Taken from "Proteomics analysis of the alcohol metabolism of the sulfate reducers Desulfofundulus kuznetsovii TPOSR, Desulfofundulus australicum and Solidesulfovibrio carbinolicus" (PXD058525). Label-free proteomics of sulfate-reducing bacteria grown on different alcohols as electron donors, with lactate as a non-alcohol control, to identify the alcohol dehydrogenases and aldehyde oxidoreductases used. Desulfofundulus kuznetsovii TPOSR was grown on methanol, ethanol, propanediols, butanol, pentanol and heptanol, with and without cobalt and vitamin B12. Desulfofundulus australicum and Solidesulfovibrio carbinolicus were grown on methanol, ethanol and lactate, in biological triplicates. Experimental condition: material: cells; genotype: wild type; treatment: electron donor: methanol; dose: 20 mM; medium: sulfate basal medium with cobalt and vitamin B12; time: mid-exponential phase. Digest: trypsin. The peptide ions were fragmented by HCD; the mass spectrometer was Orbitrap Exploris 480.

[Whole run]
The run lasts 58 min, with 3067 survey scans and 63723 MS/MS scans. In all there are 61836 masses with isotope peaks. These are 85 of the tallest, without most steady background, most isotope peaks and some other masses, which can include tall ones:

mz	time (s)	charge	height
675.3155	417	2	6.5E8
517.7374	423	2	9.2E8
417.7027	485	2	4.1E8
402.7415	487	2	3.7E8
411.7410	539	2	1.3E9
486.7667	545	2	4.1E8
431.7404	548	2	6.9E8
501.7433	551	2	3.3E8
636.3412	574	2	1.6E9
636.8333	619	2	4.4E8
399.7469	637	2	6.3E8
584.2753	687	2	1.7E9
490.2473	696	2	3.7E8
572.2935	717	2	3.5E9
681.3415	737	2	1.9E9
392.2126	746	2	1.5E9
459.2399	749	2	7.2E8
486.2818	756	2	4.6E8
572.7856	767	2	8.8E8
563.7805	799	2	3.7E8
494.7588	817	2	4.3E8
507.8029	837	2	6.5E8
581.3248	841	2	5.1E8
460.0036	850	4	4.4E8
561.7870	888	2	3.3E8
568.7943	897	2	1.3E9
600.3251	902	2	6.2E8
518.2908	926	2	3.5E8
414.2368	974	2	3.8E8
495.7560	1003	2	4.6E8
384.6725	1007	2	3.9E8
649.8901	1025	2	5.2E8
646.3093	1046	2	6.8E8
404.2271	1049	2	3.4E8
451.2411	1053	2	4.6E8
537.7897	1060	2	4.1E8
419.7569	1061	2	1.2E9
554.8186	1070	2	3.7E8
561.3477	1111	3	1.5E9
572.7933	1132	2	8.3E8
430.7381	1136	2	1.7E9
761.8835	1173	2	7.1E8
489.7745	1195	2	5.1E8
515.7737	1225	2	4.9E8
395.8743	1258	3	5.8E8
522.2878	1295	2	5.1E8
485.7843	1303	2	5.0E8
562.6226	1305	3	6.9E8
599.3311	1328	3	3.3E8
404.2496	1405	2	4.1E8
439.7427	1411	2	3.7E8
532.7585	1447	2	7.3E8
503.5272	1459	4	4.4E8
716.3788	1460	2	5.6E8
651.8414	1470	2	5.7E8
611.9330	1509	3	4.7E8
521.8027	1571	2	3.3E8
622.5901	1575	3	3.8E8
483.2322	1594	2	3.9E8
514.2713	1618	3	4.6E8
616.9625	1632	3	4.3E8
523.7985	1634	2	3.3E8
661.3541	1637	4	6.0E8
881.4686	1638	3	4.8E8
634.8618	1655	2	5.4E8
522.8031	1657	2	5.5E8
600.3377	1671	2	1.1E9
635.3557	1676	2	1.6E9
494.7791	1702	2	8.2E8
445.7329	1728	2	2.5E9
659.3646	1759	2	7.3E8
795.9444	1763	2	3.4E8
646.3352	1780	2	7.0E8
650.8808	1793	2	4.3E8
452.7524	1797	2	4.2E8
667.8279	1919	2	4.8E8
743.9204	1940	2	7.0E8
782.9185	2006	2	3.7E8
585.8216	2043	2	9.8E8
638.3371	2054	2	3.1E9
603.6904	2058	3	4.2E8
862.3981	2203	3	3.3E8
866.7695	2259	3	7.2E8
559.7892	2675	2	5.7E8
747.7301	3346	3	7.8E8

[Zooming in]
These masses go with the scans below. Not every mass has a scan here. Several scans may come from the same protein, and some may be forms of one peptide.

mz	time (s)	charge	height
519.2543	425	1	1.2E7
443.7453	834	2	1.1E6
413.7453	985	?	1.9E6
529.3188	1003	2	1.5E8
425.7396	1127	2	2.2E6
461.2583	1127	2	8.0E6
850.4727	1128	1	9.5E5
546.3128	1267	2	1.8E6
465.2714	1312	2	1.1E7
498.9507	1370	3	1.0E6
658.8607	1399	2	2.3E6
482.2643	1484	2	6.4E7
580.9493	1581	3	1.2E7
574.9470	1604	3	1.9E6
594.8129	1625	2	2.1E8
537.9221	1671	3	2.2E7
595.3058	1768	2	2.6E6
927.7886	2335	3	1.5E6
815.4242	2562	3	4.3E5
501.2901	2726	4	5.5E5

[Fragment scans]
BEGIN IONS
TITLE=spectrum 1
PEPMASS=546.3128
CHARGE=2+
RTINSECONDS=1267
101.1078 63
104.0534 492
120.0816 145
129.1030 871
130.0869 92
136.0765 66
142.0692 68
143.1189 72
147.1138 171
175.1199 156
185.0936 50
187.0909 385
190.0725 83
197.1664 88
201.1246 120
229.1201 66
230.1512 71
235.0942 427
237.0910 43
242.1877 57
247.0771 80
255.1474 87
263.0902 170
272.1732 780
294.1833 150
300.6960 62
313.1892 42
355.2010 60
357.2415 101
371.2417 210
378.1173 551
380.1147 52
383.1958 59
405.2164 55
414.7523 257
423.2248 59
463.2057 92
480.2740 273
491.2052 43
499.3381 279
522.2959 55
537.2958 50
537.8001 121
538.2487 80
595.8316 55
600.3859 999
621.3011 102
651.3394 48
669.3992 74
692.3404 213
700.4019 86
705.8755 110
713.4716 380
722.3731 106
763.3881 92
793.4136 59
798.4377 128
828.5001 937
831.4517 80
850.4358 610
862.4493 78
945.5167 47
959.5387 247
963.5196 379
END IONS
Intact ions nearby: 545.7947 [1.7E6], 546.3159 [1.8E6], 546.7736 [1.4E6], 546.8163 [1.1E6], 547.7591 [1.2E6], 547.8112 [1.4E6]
Match: KLGAAIDEFK (99%)
Marked peaks:
101.1078	a1
120.0816	imm F
129.1030	y1-H2O
130.0869	y1-NH3
147.1138	y1
242.1877	b2
294.1833	y2
313.1892	int LGAA
405.2164	y3-H2O
423.2248	y3
537.8001	p-NH3++
538.2487	y4
651.3394	y5
669.3992	b7
722.3731	y6
793.4136	y7
798.4377	b8
850.4358	y8
945.5167	b9
963.5196	y9

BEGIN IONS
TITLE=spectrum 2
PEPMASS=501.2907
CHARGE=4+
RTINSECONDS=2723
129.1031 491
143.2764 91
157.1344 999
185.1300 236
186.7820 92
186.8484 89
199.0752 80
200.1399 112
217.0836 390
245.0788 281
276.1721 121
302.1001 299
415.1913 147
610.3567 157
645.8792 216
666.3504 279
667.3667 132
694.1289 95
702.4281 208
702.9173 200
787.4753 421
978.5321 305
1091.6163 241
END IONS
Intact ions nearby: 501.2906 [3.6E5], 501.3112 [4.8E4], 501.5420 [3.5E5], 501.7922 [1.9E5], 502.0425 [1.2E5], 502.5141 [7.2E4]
Match: ALDEGLIAKLGAAIDEFKK (90%)
Marked peaks:
129.1031	y1-H2O
157.1344	a2
185.1300	b2
200.1399	int AK
217.0836	int DE-CO
245.0788	int DE
276.1721	int FK
302.1001	int DEG
610.3567	y11++
645.8792	y12++
666.3504	y5
702.4281	y13++
787.4753	y15++
978.5321	y9
1091.6163	y10

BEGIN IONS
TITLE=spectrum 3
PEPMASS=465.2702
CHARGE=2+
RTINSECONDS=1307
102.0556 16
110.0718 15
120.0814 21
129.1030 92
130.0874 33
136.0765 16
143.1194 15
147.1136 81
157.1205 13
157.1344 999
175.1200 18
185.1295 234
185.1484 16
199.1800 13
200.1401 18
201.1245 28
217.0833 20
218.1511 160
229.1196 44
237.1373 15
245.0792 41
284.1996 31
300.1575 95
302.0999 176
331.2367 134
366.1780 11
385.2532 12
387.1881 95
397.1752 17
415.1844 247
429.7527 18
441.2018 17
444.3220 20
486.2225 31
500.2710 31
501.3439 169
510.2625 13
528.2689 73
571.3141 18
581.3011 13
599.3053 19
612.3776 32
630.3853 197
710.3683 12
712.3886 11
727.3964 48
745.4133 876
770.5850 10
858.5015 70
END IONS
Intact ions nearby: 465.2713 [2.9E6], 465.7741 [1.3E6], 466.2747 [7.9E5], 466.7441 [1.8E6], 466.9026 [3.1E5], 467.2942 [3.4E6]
Match: ALDEGLIAK (99%)
Marked peaks:
102.0556	imm E
129.1030	y1-H2O
130.0874	y1-NH3
147.1136	y1
157.1344	a2
185.1295	b2
200.1401	y2-H2O
201.1245	y2-NH3
217.0833	int DE-CO
218.1511	y2
229.1196	int LD
245.0792	int DE
284.1996	int GLI
300.1575	b3
302.0999	int DEG
331.2367	y3
415.1844	int LDEG
429.7527	y8++
444.3220	y4
486.2225	b5
501.3439	y5
571.3141	a6
581.3011	b6-H2O
599.3053	b6
612.3776	y6-H2O
630.3853	y6
712.3886	b7
727.3964	y7-H2O
745.4133	y7
858.5015	y8

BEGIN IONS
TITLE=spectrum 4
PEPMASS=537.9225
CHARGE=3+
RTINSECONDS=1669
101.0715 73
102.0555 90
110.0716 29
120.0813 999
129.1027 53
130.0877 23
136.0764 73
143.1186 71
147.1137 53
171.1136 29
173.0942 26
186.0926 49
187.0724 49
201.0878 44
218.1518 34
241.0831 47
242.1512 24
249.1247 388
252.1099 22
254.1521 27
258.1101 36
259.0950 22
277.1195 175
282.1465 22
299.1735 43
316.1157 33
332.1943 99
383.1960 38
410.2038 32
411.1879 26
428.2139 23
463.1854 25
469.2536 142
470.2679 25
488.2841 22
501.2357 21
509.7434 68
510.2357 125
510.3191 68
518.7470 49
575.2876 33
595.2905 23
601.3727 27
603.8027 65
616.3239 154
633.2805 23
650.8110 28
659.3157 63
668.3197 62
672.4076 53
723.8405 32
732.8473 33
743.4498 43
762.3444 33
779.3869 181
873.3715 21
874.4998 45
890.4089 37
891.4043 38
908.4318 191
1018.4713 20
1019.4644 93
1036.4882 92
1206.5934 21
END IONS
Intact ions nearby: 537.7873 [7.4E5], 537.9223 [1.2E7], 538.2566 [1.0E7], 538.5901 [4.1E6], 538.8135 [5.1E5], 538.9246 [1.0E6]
Match: FEEGLQEYFHNAK (99%)
Marked peaks:
101.0715	imm Q
102.0555	imm E
110.0716	imm H
120.0813	imm F
129.1027	y1-H2O
130.0877	y1-NH3
136.0764	imm Y
143.1186	int GL-CO
147.1137	y1
171.1136	int GL
187.0724	int EG
218.1518	y2
241.0831	int EE-H2O
242.1512	int LQ
249.1247	a2
252.1099	int HN
258.1101	int QE
259.0950	int EE
277.1195	b2
299.1735	int GLQ
316.1157	int EEG
332.1943	y3
428.2139	int EGLQ
463.1854	b4
469.2536	y4
509.7434	y8-H2O++
510.2357	y8-NH3++
518.7470	y8++
575.2876	y9++
595.2905	y10-NH3++
603.8027	y10++
616.3239	y5
659.3157	y11-H2O++
668.3197	y11++
723.8405	y12-H2O++
732.8473	y12++
779.3869	y6
890.4089	y7-H2O
891.4043	y7-NH3
908.4318	y7
1018.4713	y8-H2O
1019.4644	y8-NH3
1036.4882	y8
1206.5934	y10

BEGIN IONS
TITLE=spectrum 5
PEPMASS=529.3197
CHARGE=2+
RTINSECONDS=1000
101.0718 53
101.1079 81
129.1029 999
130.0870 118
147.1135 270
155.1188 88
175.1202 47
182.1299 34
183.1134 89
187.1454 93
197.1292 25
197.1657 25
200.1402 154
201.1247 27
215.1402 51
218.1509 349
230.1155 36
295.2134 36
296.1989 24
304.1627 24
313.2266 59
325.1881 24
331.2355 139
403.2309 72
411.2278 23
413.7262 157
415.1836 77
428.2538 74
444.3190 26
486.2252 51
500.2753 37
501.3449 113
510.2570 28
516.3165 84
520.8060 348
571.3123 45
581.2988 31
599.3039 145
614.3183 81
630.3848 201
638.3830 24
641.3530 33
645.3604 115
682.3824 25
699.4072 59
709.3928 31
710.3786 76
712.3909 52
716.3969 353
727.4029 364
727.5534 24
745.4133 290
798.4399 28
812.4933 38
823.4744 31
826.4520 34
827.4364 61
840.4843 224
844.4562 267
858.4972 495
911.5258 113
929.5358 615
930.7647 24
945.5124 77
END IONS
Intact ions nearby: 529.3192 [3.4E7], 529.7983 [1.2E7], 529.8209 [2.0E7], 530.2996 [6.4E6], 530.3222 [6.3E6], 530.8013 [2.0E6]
Relative to scan 3, this peptide measures about 128.10 Da heavier. Shared peaks include that scan's y1, y2, y3, y4, y5, y6, y7 and y8. Moved by the same mass: that scan's b2 to 313.2266 (b3 here), b3 to 428.2538 (b4 here), b5 to 614.3183 (b6 here), b6 to 727.4029 (b7 here), b7 to 840.4843 (b8 here).
Match: KALDEGLIAK (99%)
Marked peaks:
101.1079	a1
129.1029	y1-H2O
130.0870	y1-NH3
147.1135	y1
182.1299	b2-H2O
183.1134	b2-NH3
200.1402	b2
201.1247	y2-NH3
218.1509	y2
295.2134	b3-H2O
296.1989	b3-NH3
313.2266	b3
331.2355	y3
411.2278	b4-NH3
415.1836	int LDEG
428.2538	b4
444.3190	y4
501.3449	y5
520.8060	p-NH3++
614.3183	b6
630.3848	y6
699.4072	a7
709.3928	b7-H2O
710.3786	b7-NH3
727.4029	b7
745.4133	y7
812.4933	a8
840.4843	b8
858.4972	y8
911.5258	b9
929.5358	y9
Probably mixed in: LTQAEIVER, charge 2, m/z 529.80; its peaks: y1 175.1202, b2 215.1402, y2 304.1627, y3 403.2309, y4 516.3165, y5 645.3604, y6 716.3969, y7 844.4562

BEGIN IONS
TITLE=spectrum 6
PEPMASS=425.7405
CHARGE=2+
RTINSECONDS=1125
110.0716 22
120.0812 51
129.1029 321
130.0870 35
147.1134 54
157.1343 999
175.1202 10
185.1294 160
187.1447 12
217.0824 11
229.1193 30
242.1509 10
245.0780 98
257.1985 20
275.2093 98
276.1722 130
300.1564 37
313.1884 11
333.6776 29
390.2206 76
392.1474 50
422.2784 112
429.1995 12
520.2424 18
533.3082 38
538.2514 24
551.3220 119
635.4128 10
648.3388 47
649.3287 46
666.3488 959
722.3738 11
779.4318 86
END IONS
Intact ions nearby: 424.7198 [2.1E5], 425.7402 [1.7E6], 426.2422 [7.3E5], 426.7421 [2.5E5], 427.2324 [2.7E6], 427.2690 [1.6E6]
Match: AIDEFKK (99%)
Marked peaks:
120.0812	imm F
129.1029	y1-H2O
130.0870	y1-NH3
147.1134	y1
157.1343	a2
185.1294	b2
217.0824	int DE-CO
229.1193	int ID
245.0780	int DE
257.1985	y2-H2O
275.2093	y2
276.1722	int FK
300.1564	b3
333.6776	y5++
390.2206	y6++
392.1474	int DEF
422.2784	y3
429.1995	b4
520.2424	int DEFK
533.3082	y4-H2O
551.3220	y4
648.3388	y5-H2O
649.3287	y5-NH3
666.3488	y5
779.4318	y6

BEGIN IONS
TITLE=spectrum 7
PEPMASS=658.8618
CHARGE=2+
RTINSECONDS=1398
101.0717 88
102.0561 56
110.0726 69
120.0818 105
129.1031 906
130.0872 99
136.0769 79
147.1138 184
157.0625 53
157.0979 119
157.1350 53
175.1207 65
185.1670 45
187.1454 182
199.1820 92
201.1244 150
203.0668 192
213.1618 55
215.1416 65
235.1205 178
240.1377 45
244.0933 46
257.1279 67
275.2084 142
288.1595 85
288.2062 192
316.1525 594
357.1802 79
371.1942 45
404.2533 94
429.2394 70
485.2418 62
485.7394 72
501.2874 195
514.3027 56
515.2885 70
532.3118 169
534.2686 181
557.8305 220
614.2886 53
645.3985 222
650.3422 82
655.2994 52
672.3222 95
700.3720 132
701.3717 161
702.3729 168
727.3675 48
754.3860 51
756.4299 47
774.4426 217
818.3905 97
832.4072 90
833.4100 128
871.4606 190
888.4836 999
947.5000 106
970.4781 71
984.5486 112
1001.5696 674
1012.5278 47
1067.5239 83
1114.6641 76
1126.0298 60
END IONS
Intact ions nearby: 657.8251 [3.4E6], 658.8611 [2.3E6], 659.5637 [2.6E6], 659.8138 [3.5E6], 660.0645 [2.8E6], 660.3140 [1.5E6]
Match: SDILNEIQEKK (99%)
Marked peaks:
101.0717	imm Q
102.0561	imm E
129.1031	y1-H2O
130.0872	y1-NH3
147.1138	y1
203.0668	b2
244.0933	int NE
275.2084	y2
288.1595	a3
316.1525	b3
357.1802	int LNE
371.1942	int EIQ
404.2533	y3
429.2394	b4
485.2418	int NEIQ
501.2874	y8++
514.3027	y4-H2O
515.2885	y4-NH3
532.3118	y4
557.8305	y9++
645.3985	y5
650.3422	p-NH3++
655.2994	b6-NH3
672.3222	b6
756.4299	y6-H2O
774.4426	y6
871.4606	y7-NH3
888.4836	y7
984.5486	y8-NH3
1001.5696	y8
1114.6641	y9

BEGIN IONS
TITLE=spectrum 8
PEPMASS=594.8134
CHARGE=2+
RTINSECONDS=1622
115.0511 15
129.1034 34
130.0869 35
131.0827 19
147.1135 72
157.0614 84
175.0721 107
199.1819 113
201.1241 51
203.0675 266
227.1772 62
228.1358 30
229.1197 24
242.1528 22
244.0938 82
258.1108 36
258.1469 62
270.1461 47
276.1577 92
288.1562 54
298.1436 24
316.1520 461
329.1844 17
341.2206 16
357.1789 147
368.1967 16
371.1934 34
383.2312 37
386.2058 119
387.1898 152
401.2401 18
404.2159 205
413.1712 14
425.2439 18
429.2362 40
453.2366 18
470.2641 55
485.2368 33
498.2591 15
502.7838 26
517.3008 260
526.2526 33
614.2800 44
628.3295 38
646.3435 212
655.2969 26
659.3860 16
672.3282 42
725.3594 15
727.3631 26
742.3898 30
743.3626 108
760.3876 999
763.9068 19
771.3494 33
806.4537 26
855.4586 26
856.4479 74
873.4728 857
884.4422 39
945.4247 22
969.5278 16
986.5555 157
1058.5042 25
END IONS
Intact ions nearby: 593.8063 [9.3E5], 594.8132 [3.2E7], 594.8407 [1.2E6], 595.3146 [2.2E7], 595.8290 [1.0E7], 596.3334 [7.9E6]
Against scan 7, the neutral mass is about 128.10 Da lighter. Shared peaks include scan 7's b2, b3, b4, b6 and y1. Shifted by that mass: that scan's y3 to 276.1577 (y2 here), y4 to 404.2159 (y3 here), y5 to 517.3008 (y4 here), y6 to 646.3435 (y5 here), y7 to 760.3876 (y6 here).
Match: SDILNEIQEK (99%)
Marked peaks:
129.1034	y1-H2O
130.0869	y1-NH3
147.1135	y1
175.0721	a2
199.1819	int IL-CO
201.1241	int DI-CO
203.0675	b2
227.1772	int IL
228.1358	int LN
229.1197	int DI
242.1528	int IQ
244.0938	int NE
258.1108	int QE
258.1469	y2-H2O
276.1577	y2
288.1562	a3
298.1436	b3-H2O
316.1520	b3
341.2206	int ILN
357.1789	int LNE
371.1934	int EIQ
386.2058	y3-H2O
387.1898	y3-NH3
401.2401	a4
404.2159	y3
429.2362	b4
470.2641	int ILNE
485.2368	int NEIQ
517.3008	y4
526.2526	b5-NH3
628.3295	y5-H2O
646.3435	y5
655.2969	b6-NH3
672.3282	b6
743.3626	y6-NH3
760.3876	y6
855.4586	y7-H2O
856.4479	y7-NH3
873.4728	y7
969.5278	y8-NH3
986.5555	y8

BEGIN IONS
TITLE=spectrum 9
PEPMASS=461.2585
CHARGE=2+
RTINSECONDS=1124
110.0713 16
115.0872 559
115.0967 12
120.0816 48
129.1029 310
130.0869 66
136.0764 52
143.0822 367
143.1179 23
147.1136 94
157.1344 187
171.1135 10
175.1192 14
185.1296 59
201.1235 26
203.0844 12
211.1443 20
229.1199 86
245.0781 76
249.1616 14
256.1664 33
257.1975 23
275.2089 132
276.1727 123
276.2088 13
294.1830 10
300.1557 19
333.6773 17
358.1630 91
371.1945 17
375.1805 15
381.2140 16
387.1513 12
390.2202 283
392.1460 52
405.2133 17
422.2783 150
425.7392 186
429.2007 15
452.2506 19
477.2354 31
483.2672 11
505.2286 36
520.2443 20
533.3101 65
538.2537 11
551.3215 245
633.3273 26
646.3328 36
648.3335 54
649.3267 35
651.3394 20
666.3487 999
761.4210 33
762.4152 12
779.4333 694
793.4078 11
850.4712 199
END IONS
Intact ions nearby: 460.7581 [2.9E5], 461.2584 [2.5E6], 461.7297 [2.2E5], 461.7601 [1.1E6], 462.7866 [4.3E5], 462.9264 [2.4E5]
Compared with scan 6, this peptide measures about 71.04 Da heavier. The two peak together, so the shorter may have broken off the longer in the ion source. The peaks in common include scan 6's y1, y2, y3, y4, y5, y5++, y6 and y6++. Moved by the same mass: that scan's b2 to 256.1664 (b3 here), b3 to 371.1945 (b4 here).
Match: AAIDEFKK (99%)
Marked peaks:
115.0872	a2
120.0816	imm F
129.1029	y1-H2O
130.0869	y1-NH3
143.0822	b2
147.1136	y1
157.1344	int AI-CO
185.1296	int AI
201.1235	int ID-CO
229.1199	int ID
245.0781	int DE
256.1664	b3
257.1975	y2-H2O
275.2089	y2
276.1727	int FK
300.1557	int AID
333.6773	y5++
358.1630	int IDE
371.1945	b4
381.2140	y6-H2O++
390.2202	y6++
392.1460	int DEF
405.2133	int EFK
422.2783	y3
425.7392	y7++
429.2007	int AIDE
452.2506	p-H2O++
505.2286	int IDEF
520.2443	int DEFK
533.3101	y4-H2O
551.3215	y4
648.3335	y5-H2O
649.3267	y5-NH3
666.3487	y5
761.4210	y6-H2O
779.4333	y6
850.4712	y7

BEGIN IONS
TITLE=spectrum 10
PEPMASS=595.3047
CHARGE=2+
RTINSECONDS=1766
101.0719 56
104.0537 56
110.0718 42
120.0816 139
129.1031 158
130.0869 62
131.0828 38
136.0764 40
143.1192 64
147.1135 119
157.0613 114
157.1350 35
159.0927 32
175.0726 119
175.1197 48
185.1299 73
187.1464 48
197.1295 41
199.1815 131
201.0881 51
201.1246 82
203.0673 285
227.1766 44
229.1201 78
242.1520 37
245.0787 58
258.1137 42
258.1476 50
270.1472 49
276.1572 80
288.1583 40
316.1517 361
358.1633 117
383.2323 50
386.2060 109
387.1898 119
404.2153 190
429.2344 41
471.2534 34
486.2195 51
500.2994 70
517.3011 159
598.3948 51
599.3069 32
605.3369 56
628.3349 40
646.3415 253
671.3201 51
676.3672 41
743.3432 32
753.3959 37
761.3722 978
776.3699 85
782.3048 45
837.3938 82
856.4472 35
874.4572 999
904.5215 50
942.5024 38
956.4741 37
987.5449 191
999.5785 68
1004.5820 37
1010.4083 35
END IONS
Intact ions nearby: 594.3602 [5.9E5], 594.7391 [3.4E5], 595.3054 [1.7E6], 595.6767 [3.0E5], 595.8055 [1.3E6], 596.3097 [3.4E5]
Against scan 8, this peptide measures about 0.98 Da heavier. Recurring here: scan 8's b2, b3, b4, y1, y2, y3, y4 and y5. Moved by the same mass: scan 8's y6 to 761.3722, y7 to 874.4572, y8 to 987.5449.
Match: SDILN[+0.9840]EIQEK (99%)
Marked peaks:
101.0719	imm Q
129.1031	y1-H2O
130.0869	y1-NH3
147.1135	y1
175.0726	a2
199.1815	int IL-CO
201.1246	int DI-CO
203.0673	b2
227.1766	int IL
229.1201	int DI
242.1520	int IQ
245.0787	int N[+0.9840]E
258.1476	y2-H2O
276.1572	y2
288.1583	a3
316.1517	b3
358.1633	int LN[+0.9840]E
386.2060	y3-H2O
387.1898	y3-NH3
404.2153	y3
429.2344	b4
486.2195	int N[+0.9840]EIQ
517.3011	y4
628.3349	y5-H2O
646.3415	y5
761.3722	y6
856.4472	y7-H2O
874.4572	y7
987.5449	y8

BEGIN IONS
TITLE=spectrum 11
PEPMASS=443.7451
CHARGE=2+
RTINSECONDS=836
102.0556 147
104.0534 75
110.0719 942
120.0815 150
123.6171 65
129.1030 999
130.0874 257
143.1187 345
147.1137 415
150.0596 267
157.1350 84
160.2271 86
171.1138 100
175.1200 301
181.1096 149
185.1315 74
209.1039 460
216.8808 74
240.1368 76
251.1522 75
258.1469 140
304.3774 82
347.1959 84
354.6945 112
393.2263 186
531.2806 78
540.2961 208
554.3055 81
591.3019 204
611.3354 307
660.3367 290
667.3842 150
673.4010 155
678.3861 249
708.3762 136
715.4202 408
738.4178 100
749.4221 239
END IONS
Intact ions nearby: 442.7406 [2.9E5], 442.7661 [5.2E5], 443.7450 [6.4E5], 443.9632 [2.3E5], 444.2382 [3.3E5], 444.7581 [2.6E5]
Match: HAALFAEK (99%)
Marked peaks:
102.0556	imm E
110.0719	imm H
120.0815	imm F
129.1030	y1-H2O
130.0874	y1-NH3
147.1137	y1
157.1350	int AL-CO
181.1096	a2
185.1315	int AL
209.1039	b2
258.1469	y2-H2O
347.1959	y3
393.2263	b4
540.2961	b5
611.3354	b6
678.3861	y6
749.4221	y7

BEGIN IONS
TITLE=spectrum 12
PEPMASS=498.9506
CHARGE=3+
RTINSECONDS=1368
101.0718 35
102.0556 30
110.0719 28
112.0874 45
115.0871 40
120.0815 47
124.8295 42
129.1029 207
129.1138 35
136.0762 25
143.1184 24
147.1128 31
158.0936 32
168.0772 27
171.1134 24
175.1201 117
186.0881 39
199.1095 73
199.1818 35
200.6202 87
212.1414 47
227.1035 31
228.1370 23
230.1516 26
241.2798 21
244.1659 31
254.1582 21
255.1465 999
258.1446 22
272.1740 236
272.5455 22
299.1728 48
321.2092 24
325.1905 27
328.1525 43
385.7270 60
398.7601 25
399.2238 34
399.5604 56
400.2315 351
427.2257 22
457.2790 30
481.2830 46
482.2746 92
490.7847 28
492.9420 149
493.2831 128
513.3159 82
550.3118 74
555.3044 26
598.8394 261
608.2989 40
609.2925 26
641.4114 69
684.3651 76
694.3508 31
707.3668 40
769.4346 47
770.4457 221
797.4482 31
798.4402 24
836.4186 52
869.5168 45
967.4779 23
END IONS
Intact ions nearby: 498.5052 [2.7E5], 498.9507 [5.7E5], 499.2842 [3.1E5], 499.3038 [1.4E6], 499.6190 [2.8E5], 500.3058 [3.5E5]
Match: QGLPTEVEKIPGAR (99%)
Marked peaks:
101.0718	a1
102.0556	imm E
112.0874	imm R-NH3
129.1138	imm R
158.0936	a2
168.0772	b2-H2O
175.1201	y1
186.0881	b2
200.6202	y4++
299.1728	b3
321.2092	y6++
328.1525	int PTE
385.7270	y7++
399.5604	y11+++
400.2315	y4
490.7847	y9-H2O++
492.9420	p-H2O+++
513.3159	y5
550.3118	y10++
598.8394	y11++
608.2989	b6-H2O
609.2925	b6-NH3
641.4114	y6
707.3668	b7-H2O
770.4457	y7
836.4186	b8-H2O
869.5168	y8

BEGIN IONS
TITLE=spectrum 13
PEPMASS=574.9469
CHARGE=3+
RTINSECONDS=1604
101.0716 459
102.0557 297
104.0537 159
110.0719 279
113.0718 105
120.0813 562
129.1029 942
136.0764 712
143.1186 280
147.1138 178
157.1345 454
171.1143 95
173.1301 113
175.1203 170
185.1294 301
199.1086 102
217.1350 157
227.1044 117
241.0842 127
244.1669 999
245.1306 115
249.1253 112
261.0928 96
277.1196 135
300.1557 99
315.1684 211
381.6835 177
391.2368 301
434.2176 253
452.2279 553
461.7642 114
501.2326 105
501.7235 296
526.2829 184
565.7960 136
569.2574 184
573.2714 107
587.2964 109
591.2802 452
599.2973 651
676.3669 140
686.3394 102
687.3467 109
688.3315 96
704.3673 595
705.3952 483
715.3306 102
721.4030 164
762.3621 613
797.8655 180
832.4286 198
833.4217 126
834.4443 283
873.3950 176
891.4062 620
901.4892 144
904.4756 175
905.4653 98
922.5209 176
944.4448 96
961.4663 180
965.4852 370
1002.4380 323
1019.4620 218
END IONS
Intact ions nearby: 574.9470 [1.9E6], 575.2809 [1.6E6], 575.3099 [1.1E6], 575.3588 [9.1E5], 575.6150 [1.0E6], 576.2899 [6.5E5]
Match: KFEEGLQEYFHN[-17.0265]AK (75%); alternatively something unlisted (25%)
Marked peaks:
101.0716	imm Q
102.0557	imm E
110.0719	imm H
120.0813	imm F
129.1029	y1-H2O
136.0764	imm Y
143.1186	int GL-CO
147.1138	y1
171.1143	int GL
249.1253	int FE-CO
277.1196	int FE
300.1557	y5++
315.1684	y3
381.6835	y6++
434.2176	y4-H2O
452.2279	y4
501.2326	y8-H2O++
501.7235	y8-NH3++
573.2714	b5-H2O
591.2802	b5
599.2973	y5
676.3669	a6
687.3467	b6-NH3
704.3673	b6
715.3306	y12-H2O++
762.3621	y6
797.8655	y13++
832.4286	b7
873.3950	y7-H2O
891.4062	y7
944.4448	b8-NH3
961.4663	b8
1002.4380	y8-NH3
1019.4620	y8

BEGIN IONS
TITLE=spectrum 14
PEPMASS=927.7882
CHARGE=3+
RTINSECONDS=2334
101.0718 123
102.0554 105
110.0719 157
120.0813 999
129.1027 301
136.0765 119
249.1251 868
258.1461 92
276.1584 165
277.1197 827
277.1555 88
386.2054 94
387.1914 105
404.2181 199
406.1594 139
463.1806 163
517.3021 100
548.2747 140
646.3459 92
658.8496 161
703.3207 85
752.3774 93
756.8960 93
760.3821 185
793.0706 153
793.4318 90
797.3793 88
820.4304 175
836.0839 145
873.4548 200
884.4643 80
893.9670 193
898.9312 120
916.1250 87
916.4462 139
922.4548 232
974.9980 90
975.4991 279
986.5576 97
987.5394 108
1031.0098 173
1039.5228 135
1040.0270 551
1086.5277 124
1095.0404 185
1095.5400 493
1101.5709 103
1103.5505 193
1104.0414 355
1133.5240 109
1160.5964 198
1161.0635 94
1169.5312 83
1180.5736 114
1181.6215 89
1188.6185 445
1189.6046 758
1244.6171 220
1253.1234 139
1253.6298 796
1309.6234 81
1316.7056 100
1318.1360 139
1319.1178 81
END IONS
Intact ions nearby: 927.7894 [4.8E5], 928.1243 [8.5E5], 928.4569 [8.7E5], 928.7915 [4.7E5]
Relative to scan 4, this peptide measures about 1169.60 Da heavier. The peaks in common include scan 4's b2 and b4. Shifted by that mass, divided by the ion's charge: scan 4's y1 to 1316.7056 (y11 here), y8++ to 1103.5505 (y18++ here), y11++ to 1253.1234 (y21++ here).
Match: FEEGLQEYFHNAKSDILNEIQEK (99%)
Marked peaks:
101.0718	imm Q
102.0554	imm E
110.0719	imm H
120.0813	imm F
129.1027	y1-H2O
136.0765	imm Y
249.1251	a2
258.1461	y2-H2O
276.1584	y2
277.1197	b2
386.2054	y3-H2O
387.1914	y3-NH3
404.2181	y3
406.1594	b3
463.1806	b4
517.3021	y4
646.3459	y5
658.8496	y11++
760.3821	y6
797.3793	b13++
873.4548	y7
884.4643	y15-H2O++
974.9980	y16++
986.5576	y8
1031.0098	y17-NH3++
1039.5228	y17++
1095.0404	y18-NH3++
1101.5709	y9
1103.5505	y18++
1180.5736	b20-H2O++
1188.6185	y10
1244.6171	b21-H2O++
1253.1234	y21++
1253.6298	b21++
1309.6234	b22-NH3++
1316.7056	y11
1318.1360	b22++

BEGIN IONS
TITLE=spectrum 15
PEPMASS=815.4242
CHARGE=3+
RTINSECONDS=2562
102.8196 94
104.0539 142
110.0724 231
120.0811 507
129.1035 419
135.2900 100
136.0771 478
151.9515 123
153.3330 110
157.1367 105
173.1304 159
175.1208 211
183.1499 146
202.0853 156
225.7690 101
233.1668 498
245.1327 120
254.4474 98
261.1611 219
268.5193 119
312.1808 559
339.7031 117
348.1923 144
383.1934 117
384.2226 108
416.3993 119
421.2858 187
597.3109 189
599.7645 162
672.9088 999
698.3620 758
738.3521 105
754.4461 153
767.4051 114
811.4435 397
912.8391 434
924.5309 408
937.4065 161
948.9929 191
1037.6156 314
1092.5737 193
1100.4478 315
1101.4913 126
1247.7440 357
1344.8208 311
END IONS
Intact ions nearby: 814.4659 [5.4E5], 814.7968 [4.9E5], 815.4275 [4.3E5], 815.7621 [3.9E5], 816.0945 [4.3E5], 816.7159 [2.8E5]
Match: FISNSTDGDYPPIILITAVDHR (99%)
Marked peaks:
110.0724	imm H
120.0811	imm F
136.0771	imm Y
175.1208	y1
202.0853	int SN
233.1668	a2
261.1611	b2
312.1808	y2
348.1923	b3
421.2858	int PPII
597.3109	y5
672.9088	y12++
698.3620	y6
754.4461	y13++
811.4435	y7
924.5309	y8
937.4065	b9
1037.6156	y9
1092.5737	y20++
1100.4478	b10
1247.7440	y11
1344.8208	y12

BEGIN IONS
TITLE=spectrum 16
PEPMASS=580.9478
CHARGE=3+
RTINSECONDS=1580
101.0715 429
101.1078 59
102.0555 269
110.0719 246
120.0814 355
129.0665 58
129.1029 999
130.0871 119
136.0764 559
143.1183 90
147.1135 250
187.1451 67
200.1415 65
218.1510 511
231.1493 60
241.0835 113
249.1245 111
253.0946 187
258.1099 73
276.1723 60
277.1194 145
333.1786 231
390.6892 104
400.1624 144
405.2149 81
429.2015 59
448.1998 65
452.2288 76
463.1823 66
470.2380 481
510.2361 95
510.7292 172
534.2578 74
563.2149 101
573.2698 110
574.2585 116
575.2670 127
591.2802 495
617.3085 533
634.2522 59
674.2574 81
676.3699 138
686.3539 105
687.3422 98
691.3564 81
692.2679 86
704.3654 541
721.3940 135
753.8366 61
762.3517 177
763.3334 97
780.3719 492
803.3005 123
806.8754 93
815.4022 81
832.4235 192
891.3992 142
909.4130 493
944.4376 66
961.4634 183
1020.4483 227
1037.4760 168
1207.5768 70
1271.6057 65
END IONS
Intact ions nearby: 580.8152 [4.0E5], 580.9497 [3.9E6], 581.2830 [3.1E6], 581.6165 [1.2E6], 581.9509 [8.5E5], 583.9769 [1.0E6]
Match: KFEEGLQEYFHN[+0.9840]AK (99%)
Marked peaks:
101.0715	imm Q
101.1078	a1
102.0555	imm E
110.0719	imm H
120.0814	imm F
129.1029	y1-H2O
130.0871	y1-NH3
136.0764	imm Y
147.1135	y1
200.1415	y2-H2O
218.1510	y2
249.1245	int FE-CO
253.0946	int HN[+0.9840]
258.1099	int QE
276.1723	b2
277.1194	int FE
333.1786	y3
390.6892	y6++
400.1624	int FHN[+0.9840]
405.2149	b3
429.2015	int EEGL
448.1998	int YFH
452.2288	y4-H2O
463.1823	int FEEG
470.2380	y4
510.2361	y8-H2O++
510.7292	y8-NH3++
534.2578	b4
573.2698	b5-H2O
574.2585	b5-NH3
575.2670	p-NH3+++
591.2802	b5
617.3085	y5
676.3699	a6
686.3539	b6-H2O
687.3422	b6-NH3
704.3654	b6
753.8366	b12-NH3++
762.3517	b12++
780.3719	y6
806.8754	y13++
815.4022	b7-NH3
832.4235	b7
891.3992	y7-H2O
909.4130	y7
944.4376	b8-NH3
961.4634	b8
1020.4483	y8-NH3
1037.4760	y8
1207.5768	y10
1271.6057	b10

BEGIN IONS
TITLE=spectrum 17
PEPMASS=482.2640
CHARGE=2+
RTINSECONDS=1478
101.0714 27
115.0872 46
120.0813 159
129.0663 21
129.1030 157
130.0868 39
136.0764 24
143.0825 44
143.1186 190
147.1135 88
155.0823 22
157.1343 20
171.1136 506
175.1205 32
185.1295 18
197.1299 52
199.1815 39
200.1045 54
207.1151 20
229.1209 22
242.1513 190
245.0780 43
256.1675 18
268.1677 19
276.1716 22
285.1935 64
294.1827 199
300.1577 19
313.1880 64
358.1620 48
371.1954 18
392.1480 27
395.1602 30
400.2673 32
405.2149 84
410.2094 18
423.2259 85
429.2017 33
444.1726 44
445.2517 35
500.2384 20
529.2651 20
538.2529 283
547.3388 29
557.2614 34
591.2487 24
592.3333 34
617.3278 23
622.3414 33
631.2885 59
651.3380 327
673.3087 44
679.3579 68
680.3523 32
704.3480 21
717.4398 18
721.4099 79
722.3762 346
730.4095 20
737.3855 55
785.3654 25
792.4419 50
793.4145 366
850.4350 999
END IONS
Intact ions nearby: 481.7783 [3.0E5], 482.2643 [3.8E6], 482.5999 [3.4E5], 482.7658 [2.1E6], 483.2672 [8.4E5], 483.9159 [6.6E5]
Against scan 1, the neutral mass is about 128.10 Da lighter. Recurring here: that scan's y1, y2, y3, y4, y5, y6, y7 and y8.
Match: LGAAIDEFK (99%)
Marked peaks:
101.0714	int GA-CO
115.0872	int AA-CO
120.0813	imm F
129.0663	int GA
129.1030	y1-H2O
130.0868	y1-NH3
143.0825	int AA
143.1186	a2
147.1135	y1
157.1343	int AI-CO
171.1136	b2
185.1295	int AI
200.1045	int GAA
229.1209	int ID
242.1513	b3
245.0780	int DE
256.1675	int AAI
276.1716	y2-H2O
285.1935	a4
294.1827	y2
300.1577	int AID
313.1880	b4
358.1620	int IDE
371.1954	int AAID
392.1480	int DEF
405.2149	y3-H2O
423.2259	y3
429.2017	int AIDE
538.2529	y4
651.3380	y5
722.3762	y6
793.4145	y7
850.4350	y8

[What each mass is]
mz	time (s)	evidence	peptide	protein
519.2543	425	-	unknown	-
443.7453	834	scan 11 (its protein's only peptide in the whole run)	HAALFAEK	tRNA-dihydrouridine synthase (A0A4P6HL89) (rests on one peptide)
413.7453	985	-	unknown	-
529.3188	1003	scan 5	KALDEGLIAK	atpA
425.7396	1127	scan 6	AIDEFKK	atpA
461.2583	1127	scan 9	AAIDEFKK	atpA
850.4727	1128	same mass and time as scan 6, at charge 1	AIDEFKK	atpA
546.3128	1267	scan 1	KLGAAIDEFK	atpA
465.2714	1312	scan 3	ALDEGLIAK	atpA
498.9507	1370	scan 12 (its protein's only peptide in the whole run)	QGLPTEVEKIPGAR	dapB (rests on one peptide)
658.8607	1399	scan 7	SDILNEIQEKK	atpA
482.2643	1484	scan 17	LGAAIDEFK	atpA
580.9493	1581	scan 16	KFEEGLQEYFHN[+0.9840]AK	atpA
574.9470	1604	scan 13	KFEEGLQEYFHN[-17.0265]AK (uncertain)	atpA, if the peptide is right
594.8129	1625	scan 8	SDILNEIQEK	atpA
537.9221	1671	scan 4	FEEGLQEYFHNAK	atpA
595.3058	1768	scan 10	SDILN[+0.9840]EIQEK	atpA
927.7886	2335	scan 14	FEEGLQEYFHNAKSDILNEIQEK	atpA
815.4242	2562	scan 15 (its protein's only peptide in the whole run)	FISNSTDGDYPPIILITAVDHR	Response regulator (A0A4P6HNG4) (rests on one peptide)
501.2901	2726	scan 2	ALDEGLIAKLGAAIDEFKK	atpA

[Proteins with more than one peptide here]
- Scans 1, 2, 3, 4, 5, 6, 7, 8, 9, 10, 14, 16 and 17: 12 peptides of ATP synthase subunit alpha (atpA, A0A4P6HP40, Solidesulfovibrio carbinolicus). These scans cover residues 455-498 of its 502 residues. Scan 13 may belong here too.